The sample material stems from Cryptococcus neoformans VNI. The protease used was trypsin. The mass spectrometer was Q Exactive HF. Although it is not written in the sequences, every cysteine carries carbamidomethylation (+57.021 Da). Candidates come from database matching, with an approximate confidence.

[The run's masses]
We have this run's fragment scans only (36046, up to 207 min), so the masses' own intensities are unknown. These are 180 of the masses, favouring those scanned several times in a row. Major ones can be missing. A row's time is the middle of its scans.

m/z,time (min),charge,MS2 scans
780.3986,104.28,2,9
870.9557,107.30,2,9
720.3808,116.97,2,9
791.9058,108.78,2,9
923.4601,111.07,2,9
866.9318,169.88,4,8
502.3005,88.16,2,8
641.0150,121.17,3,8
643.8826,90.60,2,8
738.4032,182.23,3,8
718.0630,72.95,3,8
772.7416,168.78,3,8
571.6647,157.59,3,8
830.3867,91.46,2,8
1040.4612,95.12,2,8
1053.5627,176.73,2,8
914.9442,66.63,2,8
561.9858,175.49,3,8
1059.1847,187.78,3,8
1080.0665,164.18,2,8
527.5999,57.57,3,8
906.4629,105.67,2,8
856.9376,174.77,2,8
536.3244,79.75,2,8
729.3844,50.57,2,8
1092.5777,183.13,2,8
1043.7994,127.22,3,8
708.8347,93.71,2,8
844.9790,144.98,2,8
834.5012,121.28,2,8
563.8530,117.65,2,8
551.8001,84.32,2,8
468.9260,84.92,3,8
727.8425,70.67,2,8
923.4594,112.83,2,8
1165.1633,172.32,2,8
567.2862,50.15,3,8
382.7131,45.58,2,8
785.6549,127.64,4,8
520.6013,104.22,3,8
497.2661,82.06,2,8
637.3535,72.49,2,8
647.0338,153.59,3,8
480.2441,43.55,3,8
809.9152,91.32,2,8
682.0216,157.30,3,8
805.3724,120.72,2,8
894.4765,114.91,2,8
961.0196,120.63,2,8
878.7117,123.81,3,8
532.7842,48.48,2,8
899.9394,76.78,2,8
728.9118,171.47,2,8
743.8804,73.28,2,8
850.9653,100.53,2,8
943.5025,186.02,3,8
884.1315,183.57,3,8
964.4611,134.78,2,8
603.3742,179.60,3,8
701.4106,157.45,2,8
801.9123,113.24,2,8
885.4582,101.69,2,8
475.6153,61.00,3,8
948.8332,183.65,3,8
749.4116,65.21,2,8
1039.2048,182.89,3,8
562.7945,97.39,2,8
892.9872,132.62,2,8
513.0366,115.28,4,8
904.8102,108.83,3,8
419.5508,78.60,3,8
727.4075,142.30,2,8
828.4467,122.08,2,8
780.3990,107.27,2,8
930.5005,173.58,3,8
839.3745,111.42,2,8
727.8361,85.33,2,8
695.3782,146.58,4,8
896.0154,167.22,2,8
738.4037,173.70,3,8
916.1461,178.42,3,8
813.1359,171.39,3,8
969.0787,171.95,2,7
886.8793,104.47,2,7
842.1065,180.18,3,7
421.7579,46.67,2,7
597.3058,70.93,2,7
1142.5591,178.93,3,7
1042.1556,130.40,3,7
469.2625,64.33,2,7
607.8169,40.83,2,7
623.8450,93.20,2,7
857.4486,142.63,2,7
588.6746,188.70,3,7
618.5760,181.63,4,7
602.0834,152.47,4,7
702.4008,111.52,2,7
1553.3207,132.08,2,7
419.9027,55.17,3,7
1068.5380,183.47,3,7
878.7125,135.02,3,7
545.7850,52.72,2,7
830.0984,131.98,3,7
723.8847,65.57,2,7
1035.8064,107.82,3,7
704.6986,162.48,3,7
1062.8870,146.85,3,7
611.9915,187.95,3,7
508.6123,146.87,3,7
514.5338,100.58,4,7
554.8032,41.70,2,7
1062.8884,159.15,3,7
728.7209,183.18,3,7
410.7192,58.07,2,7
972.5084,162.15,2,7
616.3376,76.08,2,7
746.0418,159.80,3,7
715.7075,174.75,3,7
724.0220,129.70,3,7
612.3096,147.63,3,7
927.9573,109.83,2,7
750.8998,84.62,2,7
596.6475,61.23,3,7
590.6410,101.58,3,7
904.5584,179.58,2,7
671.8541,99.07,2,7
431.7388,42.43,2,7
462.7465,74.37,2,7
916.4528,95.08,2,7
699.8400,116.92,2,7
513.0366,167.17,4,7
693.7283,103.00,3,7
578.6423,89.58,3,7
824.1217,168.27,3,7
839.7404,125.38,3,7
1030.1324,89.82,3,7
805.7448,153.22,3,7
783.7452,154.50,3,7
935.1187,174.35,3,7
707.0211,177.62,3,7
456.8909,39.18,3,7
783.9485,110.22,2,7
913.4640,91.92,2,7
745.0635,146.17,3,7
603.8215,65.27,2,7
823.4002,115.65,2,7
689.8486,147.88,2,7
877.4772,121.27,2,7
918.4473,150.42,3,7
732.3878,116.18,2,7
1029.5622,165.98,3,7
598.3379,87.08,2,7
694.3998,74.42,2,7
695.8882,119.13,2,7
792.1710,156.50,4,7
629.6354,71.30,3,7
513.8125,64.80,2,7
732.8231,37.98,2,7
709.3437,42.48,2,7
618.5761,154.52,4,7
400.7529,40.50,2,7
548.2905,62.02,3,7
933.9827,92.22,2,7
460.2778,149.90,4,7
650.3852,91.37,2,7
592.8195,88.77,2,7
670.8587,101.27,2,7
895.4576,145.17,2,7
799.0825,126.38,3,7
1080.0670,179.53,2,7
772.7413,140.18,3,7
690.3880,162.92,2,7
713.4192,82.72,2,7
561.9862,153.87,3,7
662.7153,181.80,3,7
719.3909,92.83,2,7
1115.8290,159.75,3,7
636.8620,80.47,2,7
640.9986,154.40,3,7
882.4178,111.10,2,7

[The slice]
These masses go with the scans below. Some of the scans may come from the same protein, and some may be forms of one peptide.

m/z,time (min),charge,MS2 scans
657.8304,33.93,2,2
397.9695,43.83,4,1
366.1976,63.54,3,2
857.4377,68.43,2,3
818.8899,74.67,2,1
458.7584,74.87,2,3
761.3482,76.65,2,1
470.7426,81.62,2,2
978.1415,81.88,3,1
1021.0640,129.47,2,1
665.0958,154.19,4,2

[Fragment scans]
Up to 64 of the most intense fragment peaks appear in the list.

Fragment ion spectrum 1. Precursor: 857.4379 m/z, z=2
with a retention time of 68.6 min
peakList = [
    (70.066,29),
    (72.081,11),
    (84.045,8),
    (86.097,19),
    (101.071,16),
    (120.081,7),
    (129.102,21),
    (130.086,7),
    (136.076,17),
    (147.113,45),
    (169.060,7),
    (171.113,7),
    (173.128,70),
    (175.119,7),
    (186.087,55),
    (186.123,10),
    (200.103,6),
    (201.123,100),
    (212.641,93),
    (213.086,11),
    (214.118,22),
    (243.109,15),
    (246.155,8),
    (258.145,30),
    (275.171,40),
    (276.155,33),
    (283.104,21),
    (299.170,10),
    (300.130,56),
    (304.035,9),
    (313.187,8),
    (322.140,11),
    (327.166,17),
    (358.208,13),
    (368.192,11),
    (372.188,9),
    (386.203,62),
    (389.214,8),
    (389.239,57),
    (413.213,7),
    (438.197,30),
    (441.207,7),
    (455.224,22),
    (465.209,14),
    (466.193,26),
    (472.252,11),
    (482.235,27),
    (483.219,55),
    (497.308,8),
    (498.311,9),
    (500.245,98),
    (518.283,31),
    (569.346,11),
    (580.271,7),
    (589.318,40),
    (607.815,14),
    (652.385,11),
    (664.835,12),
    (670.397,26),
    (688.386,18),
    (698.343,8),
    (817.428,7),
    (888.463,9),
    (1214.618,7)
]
Peak identities:
70.066: immonium P
72.081: immonium V
84.045: immonium E-H2O
86.097: immonium L/I
101.071: immonium Q
129.102: y1-H2O
130.086: y1-NH3
147.113: y1
171.113: int(LG)
173.128: a2
186.087: int(GQ)
200.103: int(QA)
201.123: b2
243.109: int(QN)
258.145: b3
276.155: y2
299.170: int(LGQ)
300.130: int(GQN)
327.166: int(PTQ)
358.208: a4
368.192: b4-H2O
386.203: b4
389.239: y3
413.213: int(LGQN)
441.207: int(QNPT)
472.252: a5
482.235: b5-H2O
483.219: b5-NH3
500.245: b5
518.283: y4
580.271: b6-NH3
589.318: y5
607.815: y11²⁺
664.835: y12²⁺
688.386: y6
698.343: b7
817.428: y7
888.463: y8
1214.618: y11
Assignment: SLGQNPTQAEVAELEK (almost certain)

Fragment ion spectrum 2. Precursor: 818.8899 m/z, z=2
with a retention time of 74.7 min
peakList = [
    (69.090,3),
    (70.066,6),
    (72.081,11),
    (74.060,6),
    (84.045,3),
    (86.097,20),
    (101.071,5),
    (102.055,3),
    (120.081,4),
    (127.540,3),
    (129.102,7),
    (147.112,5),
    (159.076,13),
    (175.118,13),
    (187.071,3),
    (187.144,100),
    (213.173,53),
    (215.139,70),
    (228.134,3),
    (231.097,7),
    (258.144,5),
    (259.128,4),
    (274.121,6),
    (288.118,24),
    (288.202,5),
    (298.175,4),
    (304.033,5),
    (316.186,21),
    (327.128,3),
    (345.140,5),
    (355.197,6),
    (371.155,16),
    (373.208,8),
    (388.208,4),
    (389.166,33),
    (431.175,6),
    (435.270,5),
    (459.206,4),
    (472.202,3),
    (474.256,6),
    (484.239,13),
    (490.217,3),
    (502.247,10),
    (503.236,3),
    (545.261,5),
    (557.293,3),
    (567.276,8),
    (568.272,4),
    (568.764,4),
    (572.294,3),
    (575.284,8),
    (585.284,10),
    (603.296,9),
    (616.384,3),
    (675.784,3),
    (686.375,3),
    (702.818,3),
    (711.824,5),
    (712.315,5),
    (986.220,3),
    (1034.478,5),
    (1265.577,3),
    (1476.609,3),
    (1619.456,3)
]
Peak identities:
70.066: immonium P
74.060: a1
84.045: immonium E-H2O
86.097: immonium L/I
102.055: immonium E
120.081: immonium F
159.076: int(TG)
175.118: y1
187.071: int(GE)
187.144: a2
215.139: b2
231.097: int(ET)
288.118: int(TGE)
288.202: y2
298.175: b3-H2O
316.186: b3
355.197: b4-H2O
373.208: b4
389.166: int(TGET)
435.270: y3
474.256: a5
484.239: b5-H2O
502.247: b5
585.284: b6-H2O
603.296: b6
702.818: y12-H2O²⁺
711.824: y12²⁺
1034.478: y8
Assignment: TITGETPEEEDFIR (almost certain)

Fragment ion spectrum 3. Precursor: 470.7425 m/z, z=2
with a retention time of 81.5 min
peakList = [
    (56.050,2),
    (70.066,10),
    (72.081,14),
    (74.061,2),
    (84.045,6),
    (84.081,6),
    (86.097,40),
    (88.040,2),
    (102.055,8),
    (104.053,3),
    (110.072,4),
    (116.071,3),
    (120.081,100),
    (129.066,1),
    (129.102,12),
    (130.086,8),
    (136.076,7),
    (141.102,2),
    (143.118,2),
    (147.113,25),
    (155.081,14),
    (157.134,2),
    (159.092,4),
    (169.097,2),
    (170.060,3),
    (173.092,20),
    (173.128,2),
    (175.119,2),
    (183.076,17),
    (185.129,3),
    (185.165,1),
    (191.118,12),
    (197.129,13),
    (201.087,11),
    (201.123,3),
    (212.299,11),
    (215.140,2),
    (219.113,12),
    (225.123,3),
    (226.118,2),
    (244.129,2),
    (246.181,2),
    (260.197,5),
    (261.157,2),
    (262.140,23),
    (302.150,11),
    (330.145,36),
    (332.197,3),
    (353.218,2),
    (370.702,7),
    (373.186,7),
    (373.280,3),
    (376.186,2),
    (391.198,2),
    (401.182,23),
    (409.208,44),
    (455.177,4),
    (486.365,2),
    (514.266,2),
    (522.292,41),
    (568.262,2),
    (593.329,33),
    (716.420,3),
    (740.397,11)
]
Peak identities:
84.045: immonium E-H2O
84.081: immonium K-NH3
86.097: immonium L/I
88.040: immonium D
102.055: a1
120.081: immonium F
129.102: y1-H2O
130.086: y1-NH3
147.113: y1
157.134: int(AL-CO)
173.092: a2
183.076: b2-H2O
185.129: int(AL)
191.118: int(AF-CO)
201.087: b2
219.113: int(AF)
244.129: y2-H2O
261.157: int(LF)
262.140: y2
330.145: b3-H2O
332.197: int(FAL)
370.702: y6²⁺
376.186: int(LFD)
391.198: y3-H2O
401.182: b4-H2O
409.208: y3
514.266: b5-H2O
522.292: y4
593.329: y5
740.397: y6
Assignment: EAFALFDK (almost certain)

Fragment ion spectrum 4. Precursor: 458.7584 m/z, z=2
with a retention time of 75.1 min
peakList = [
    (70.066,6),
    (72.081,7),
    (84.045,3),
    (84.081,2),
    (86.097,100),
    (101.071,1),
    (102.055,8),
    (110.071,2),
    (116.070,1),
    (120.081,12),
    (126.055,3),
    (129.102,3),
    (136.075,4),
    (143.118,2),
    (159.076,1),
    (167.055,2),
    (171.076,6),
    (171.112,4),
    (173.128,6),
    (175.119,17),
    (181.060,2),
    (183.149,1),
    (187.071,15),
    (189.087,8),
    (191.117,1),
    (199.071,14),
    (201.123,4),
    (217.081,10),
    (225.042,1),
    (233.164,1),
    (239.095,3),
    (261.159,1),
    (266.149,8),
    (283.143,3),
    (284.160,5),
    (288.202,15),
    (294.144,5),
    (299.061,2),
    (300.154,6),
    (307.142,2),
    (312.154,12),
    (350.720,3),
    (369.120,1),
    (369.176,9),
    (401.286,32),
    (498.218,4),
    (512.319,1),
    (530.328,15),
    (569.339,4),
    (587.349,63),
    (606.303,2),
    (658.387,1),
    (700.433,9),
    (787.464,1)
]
Peak identities:
84.045: immonium E-H2O
86.097: immonium L/I
102.055: a1
143.118: int(LG-CO)
159.076: int(GE-CO)
171.112: int(LG)
173.128: int(SL-CO)
175.119: y1
187.071: int(GE)
189.087: a2
199.071: b2-H2O
201.123: int(SL)
217.081: b2
288.202: y2
300.154: int(LGE)
312.154: b3-H2O
350.720: y6²⁺
369.176: b4-H2O
401.286: y3
498.218: b5-H2O
512.319: y4-H2O
530.328: y4
569.339: y5-H2O
587.349: y5
700.433: y6
787.464: y7
Assignment: ESLGELLR (almost certain)

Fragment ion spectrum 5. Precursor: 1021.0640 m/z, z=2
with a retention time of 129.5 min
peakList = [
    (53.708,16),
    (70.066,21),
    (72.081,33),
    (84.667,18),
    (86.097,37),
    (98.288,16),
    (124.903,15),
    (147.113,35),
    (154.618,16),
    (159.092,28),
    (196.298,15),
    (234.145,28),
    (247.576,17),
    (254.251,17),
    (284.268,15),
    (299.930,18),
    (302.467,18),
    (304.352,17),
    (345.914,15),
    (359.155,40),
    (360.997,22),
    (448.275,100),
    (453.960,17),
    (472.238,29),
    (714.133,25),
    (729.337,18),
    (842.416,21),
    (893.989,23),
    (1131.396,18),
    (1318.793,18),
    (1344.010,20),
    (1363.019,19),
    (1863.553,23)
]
Peak identities:
70.066: immonium P
72.081: immonium V
86.097: immonium L/I
147.113: y1
234.145: y2
359.155: b4
448.275: y4
472.238: b5
729.337: b7
842.416: b8
Assignment: TDAALEQIQSLNPLVTLSK (highly likely)

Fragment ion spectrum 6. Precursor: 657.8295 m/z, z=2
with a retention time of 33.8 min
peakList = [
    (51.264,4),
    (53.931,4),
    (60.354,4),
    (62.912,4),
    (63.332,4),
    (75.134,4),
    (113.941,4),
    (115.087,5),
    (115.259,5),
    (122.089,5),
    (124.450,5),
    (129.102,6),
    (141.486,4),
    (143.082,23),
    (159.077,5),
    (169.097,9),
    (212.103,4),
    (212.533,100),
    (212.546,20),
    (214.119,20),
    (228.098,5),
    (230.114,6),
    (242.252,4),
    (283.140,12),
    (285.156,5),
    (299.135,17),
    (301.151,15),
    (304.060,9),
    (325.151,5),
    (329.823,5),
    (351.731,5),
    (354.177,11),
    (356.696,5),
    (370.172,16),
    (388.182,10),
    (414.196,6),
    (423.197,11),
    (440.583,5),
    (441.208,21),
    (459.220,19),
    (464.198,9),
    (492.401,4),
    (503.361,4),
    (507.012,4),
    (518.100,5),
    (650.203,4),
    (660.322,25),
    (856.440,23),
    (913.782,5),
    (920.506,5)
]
Peak identities:
115.087: a2
129.102: y1-H2O
143.082: b2
212.103: int(AAS-H2O)
214.119: b3
230.114: int(AAS)
283.140: b4-H2O
301.151: b4
370.172: b5-H2O
388.182: b5
441.208: b6-H2O
459.220: b6
464.198: y4
660.322: y6
856.440: y8
Assignment: AAASSAPVPVSDDK (almost certain)

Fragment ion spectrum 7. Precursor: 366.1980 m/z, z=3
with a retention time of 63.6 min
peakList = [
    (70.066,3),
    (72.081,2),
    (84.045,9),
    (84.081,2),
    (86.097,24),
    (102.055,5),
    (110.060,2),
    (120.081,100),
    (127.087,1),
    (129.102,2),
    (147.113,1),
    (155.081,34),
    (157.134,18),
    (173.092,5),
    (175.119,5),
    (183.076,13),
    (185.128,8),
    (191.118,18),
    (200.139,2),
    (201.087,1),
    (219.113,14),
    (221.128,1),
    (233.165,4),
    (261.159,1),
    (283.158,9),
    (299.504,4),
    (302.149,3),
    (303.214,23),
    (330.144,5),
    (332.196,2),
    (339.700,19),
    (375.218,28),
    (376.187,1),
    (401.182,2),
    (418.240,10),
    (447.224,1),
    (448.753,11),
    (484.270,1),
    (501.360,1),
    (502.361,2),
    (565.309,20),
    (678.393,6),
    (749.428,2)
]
Compared with scan 3, this peptide measures about 156.10 Da heavier. The peaks in common include that scan's b2. Moved by the same mass: scan 3's y1 to 303.214 (y2 here), y2 to 418.240 (y3 here), y3 to 565.309 (y4 here), y4 to 678.393 (y5 here), y5 to 749.428 (y6 here).
Peak identities:
84.045: immonium E-H2O
84.081: immonium K-NH3
86.097: immonium L/I
102.055: a1
120.081: immonium F
157.134: int(AL-CO)
173.092: a2
175.119: y1
183.076: b2-H2O
185.128: int(AL)
191.118: int(AF-CO)
201.087: b2
219.113: int(AF)
233.165: int(LF-CO)
261.159: int(LF)
283.158: y4²⁺
299.504: y7³⁺
303.214: y2
330.144: b3-H2O
332.196: int(FAL)
339.700: y5²⁺
375.218: y6²⁺
376.187: int(LFD)
401.182: b4-H2O
418.240: y3
447.224: int(ALFD)
448.753: y7²⁺
484.270: y8²⁺
565.309: y4
678.393: y5
749.428: y6
Assignment: EAFALFDKR (almost certain)

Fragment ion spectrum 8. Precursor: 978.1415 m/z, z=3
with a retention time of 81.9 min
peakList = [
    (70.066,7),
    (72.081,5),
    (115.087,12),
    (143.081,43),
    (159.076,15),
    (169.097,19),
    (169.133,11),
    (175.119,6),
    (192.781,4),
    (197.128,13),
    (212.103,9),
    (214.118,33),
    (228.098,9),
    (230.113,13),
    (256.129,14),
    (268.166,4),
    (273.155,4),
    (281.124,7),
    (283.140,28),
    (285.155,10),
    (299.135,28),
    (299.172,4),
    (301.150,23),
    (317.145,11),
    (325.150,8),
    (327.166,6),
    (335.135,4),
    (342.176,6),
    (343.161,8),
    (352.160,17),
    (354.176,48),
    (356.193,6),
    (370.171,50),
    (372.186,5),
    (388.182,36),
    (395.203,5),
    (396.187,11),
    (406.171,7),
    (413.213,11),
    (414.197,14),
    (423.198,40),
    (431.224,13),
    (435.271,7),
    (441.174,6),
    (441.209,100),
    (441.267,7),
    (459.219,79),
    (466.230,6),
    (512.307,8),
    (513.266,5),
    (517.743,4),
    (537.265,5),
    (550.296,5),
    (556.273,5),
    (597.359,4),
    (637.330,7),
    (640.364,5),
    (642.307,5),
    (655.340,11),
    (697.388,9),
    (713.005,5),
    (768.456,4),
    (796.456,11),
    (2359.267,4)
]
Relative to scan 6, the neutral mass is about 1617.76 Da heavier. Recurring here: that scan's b2, b3, b4, b5 and b6.
Peak identities:
70.066: immonium P
72.081: immonium V
115.087: a2
143.081: b2
159.076: int(AS)
169.097: int(AP)
169.133: int(PV-CO)
175.119: y1
197.128: int(PV)
212.103: int(AAS-H2O)
214.118: b3
230.113: int(AAS)
256.129: int(SAP)
268.166: int(APV)
273.155: a4
283.140: b4-H2O
301.150: b4
317.145: int(AASS)
343.161: int(SSAP)
370.171: b5-H2O
388.182: b5
431.224: a6
435.271: y3
441.209: b6-H2O
459.219: b6
517.743: y8²⁺
550.296: y4
556.273: b7
637.330: b8-H2O
642.307: int(PVSDDK)
655.340: b8
Assignment: AAASSAPVPVSDDKTITGETPEEEDFIR (highly likely)

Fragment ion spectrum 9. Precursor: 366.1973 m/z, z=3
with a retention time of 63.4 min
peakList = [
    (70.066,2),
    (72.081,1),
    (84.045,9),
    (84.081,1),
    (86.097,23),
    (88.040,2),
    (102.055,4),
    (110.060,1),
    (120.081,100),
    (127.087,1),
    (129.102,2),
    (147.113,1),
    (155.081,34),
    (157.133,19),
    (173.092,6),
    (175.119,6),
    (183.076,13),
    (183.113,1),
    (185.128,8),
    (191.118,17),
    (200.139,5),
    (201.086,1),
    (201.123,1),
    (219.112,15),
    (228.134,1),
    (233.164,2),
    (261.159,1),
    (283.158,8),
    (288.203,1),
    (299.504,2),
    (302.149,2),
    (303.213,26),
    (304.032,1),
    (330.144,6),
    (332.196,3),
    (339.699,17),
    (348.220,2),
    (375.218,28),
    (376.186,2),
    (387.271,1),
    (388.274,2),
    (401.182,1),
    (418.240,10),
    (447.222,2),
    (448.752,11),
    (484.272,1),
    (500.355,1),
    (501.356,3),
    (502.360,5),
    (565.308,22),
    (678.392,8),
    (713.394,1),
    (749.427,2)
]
Same precursor as scan 7 and at about the same time. Recurring here: scan 7's y4²⁺, y5, y5²⁺, y6, y6²⁺, y7²⁺, y7³⁺ and y8²⁺.
Peak identities:
84.045: immonium E-H2O
84.081: immonium K-NH3
86.097: immonium L/I
88.040: immonium D
102.055: a1
120.081: immonium F
157.133: int(AL-CO)
173.092: a2
175.119: y1
183.076: b2-H2O
185.128: int(AL)
191.118: int(AF-CO)
201.086: b2
219.112: int(AF)
233.164: int(LF-CO)
261.159: int(LF)
283.158: y4²⁺
299.504: y7³⁺
303.213: y2
330.144: b3-H2O
332.196: int(FAL)
339.699: y5²⁺
375.218: y6²⁺
376.186: int(LFD)
401.182: b4-H2O
418.240: y3
447.222: int(ALFD)
448.752: y7²⁺
484.272: y8²⁺
565.308: y4
678.392: y5
749.427: y6
Assignment: EAFALFDKR (almost certain)

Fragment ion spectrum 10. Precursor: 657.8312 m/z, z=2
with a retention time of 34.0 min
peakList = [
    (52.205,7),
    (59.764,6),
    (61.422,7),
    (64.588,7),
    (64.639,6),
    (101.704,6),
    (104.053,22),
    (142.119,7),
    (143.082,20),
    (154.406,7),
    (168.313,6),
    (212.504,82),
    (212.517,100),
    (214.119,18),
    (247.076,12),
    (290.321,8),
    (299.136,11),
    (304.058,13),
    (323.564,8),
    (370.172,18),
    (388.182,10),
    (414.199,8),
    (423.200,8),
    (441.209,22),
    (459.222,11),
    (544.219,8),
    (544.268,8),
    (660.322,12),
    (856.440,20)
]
Same precursor as scan 6 and at about the same time. Shared peaks include that scan's b2, b3, b5, b6, y6 and y8.
Peak identities:
143.082: b2
214.119: b3
370.172: b5-H2O
388.182: b5
441.209: b6-H2O
459.222: b6
660.322: y6
856.440: y8
Assignment: AAASSAPVPVSDDK (highly likely)

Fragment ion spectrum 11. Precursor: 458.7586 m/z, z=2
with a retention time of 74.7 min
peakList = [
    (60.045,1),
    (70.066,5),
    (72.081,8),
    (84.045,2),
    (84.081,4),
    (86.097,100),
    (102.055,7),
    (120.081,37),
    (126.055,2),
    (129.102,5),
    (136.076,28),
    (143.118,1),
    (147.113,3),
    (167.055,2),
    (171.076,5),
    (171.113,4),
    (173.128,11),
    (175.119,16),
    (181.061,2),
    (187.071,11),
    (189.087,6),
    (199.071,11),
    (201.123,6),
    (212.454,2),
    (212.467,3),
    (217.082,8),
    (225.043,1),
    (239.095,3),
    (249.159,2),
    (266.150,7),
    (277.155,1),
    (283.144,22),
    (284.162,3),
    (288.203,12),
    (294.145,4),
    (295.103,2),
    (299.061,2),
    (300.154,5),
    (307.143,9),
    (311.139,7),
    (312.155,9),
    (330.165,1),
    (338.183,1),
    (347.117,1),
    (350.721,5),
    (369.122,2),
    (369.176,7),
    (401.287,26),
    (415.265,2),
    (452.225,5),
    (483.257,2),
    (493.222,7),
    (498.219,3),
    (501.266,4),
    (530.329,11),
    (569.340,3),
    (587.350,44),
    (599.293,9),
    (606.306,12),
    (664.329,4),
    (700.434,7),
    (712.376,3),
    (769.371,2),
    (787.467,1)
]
The same precursor as scan 4 and at about the same time. The peaks in common include scan 4's y1, y2, y3, y4, y5, y6, y6²⁺ and y7.
Peak identities:
60.045: immonium S
84.045: immonium E-H2O
86.097: immonium L/I
102.055: a1
143.118: int(LG-CO)
171.113: int(LG)
173.128: int(SL-CO)
175.119: y1
187.071: int(GE)
189.087: a2
199.071: b2-H2O
201.123: int(SL)
217.082: b2
288.203: y2
300.154: int(LGE)
312.155: b3-H2O
330.165: b3
350.721: y6²⁺
369.176: b4-H2O
401.287: y3
498.219: b5-H2O
530.329: y4
569.340: y5-H2O
587.350: y5
700.434: y6
787.467: y7
Assignment: ESLGELLR (almost certain)
Likely co-fragmented peptide: KGDSLYLFNYR, charge 3, m/z 459.24; its peaks: y2 338.183, y3 452.225, b5 501.266, y4 599.293, b6 664.329, y5 712.376

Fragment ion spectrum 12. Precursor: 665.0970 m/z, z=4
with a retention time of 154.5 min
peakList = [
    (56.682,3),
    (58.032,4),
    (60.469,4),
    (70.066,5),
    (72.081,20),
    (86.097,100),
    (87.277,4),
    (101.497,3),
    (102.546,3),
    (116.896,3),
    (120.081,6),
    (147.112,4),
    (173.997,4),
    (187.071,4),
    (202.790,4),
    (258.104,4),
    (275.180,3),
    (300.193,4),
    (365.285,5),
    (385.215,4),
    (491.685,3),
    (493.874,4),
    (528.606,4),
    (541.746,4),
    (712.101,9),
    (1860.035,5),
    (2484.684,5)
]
Peak identities: no assignments
Assignment: no confident match

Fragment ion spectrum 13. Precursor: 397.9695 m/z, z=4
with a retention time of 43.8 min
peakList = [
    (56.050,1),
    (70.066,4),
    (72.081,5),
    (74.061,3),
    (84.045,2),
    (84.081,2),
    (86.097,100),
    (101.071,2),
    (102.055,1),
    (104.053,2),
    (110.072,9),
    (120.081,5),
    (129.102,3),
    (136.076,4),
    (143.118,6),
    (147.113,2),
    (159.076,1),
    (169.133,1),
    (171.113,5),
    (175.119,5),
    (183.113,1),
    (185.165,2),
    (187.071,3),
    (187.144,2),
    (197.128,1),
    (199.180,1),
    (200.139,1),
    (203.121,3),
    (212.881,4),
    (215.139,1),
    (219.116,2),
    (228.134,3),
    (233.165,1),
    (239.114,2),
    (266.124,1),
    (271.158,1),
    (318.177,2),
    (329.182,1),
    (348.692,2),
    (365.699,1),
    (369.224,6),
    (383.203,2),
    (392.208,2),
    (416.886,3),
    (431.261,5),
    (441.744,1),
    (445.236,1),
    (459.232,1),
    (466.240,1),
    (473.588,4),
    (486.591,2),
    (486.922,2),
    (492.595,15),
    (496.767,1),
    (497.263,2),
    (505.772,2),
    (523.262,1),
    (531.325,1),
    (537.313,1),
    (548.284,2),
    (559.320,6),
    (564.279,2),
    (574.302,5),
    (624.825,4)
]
Peak identities: no assignments
Assignment: unknown

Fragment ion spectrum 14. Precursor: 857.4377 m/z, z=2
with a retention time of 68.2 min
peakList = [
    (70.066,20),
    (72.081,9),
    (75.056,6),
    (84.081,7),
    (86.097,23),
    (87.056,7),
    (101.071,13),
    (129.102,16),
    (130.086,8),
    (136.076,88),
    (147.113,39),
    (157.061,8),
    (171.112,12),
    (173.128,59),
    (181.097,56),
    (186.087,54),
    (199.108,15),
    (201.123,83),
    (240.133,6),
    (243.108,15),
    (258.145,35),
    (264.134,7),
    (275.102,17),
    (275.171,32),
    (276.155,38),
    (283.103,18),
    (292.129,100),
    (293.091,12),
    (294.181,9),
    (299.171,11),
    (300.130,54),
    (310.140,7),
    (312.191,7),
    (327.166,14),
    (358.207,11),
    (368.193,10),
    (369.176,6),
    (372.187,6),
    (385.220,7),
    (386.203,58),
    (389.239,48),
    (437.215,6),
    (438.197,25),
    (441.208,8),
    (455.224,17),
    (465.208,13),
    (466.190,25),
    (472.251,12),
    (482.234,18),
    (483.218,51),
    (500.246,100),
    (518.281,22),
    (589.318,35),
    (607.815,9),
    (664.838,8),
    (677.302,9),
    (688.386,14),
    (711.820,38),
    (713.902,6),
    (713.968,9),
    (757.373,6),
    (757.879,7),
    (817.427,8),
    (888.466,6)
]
The same precursor as scan 1 and at about the same time. Recurring here: scan 1's y3, y4, y5, y6, y7, y8, y11²⁺ and y12²⁺.
Peak identities:
70.066: immonium P
72.081: immonium V
84.081: immonium K-NH3
86.097: immonium L/I
87.056: immonium N
101.071: immonium Q
129.102: y1-H2O
130.086: y1-NH3
147.113: y1
171.112: int(LG)
173.128: a2
181.097: int(PT-H2O)
186.087: int(GQ)
199.108: int(PT)
201.123: b2
240.133: b3-H2O
243.108: int(QN)
258.145: b3
276.155: y2
299.171: int(LGQ)
300.130: int(GQN)
327.166: int(PTQ)
358.207: a4
368.193: b4-H2O
369.176: b4-NH3
386.203: b4
389.239: y3
441.208: int(QNPT)
472.251: a5
482.234: b5-H2O
483.218: b5-NH3
500.246: b5
518.281: y4
589.318: y5
607.815: y11²⁺
664.838: y12²⁺
688.386: y6
757.373: y14²⁺
757.879: y14²⁺+i
817.427: y7
888.466: y8
Assignment: SLGQNPTQAEVAELEK (almost certain)

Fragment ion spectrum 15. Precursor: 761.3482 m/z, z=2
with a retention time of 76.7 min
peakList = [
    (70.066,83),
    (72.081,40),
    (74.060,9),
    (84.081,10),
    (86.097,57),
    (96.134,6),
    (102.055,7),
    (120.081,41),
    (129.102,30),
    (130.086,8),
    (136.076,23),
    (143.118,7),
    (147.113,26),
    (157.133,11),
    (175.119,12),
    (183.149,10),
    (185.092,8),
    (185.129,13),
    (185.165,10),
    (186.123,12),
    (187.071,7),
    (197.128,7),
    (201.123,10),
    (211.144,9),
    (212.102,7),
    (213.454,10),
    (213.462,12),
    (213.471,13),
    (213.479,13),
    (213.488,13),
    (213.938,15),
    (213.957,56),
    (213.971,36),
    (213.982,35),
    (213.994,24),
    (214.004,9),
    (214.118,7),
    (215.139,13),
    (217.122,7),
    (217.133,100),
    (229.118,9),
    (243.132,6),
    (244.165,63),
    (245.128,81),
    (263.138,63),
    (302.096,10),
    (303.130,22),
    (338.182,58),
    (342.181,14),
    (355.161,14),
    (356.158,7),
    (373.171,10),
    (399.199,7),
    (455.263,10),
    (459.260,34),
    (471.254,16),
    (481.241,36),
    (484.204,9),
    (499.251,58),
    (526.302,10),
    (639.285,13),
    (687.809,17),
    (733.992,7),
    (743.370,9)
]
Peak identities:
70.066: immonium P
86.097: immonium L/I
102.055: immonium E
120.081: immonium F
136.076: immonium Y
175.119: y1
217.133: a2
245.128: b2
338.182: y2
342.181: b3
455.263: b4
526.302: b5
639.285: y11²⁺
687.809: y12²⁺
Assignment: FPPLADSDEPDYR (almost certain)

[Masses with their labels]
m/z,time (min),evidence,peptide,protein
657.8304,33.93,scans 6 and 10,AAASSAPVPVSDDK,Uncharacterized protein (J9VH15)
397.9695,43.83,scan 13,unknown,-
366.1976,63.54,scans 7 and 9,EAFALFDKR,Myosin regulatory light chain cdc4 (J9VK28)
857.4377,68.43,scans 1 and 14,SLGQNPTQAEVAELEK,Myosin regulatory light chain cdc4 (J9VK28)
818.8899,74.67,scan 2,TITGETPEEEDFIR,Uncharacterized protein (J9VH15)
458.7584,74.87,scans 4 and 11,ESLGELLR,Myosin regulatory light chain cdc4 (J9VK28)
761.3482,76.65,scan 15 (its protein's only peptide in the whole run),FPPLADSDEPDYR,mRNA-capping enzyme subunit alpha (J9VKH3) (rests on one peptide)
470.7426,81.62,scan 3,EAFALFDK,Myosin regulatory light chain cdc4 (J9VK28)
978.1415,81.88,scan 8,AAASSAPVPVSDDKTITGETPEEEDFIR,Uncharacterized protein (J9VH15)
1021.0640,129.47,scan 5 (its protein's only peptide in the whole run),TDAALEQIQSLNPLVTLSK,Ubiquitin-like 1-activating enzyme E1A (J9W332) (rests on one peptide)
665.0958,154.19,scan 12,unknown,-

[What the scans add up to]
- Scans 1, 3, 4, 7, 9, 11 and 14: 4 peptides of Myosin regulatory light chain cdc4 (CNAG_00808, J9VK28). These scans cover residues 10-18 and 26-49 of its 141 residues.
- Scans 2, 6, 8 and 10: 3 peptides of Uncharacterized protein (CNAG_00534, J9VH15). These scans cover residues 37-64 of its 76 residues.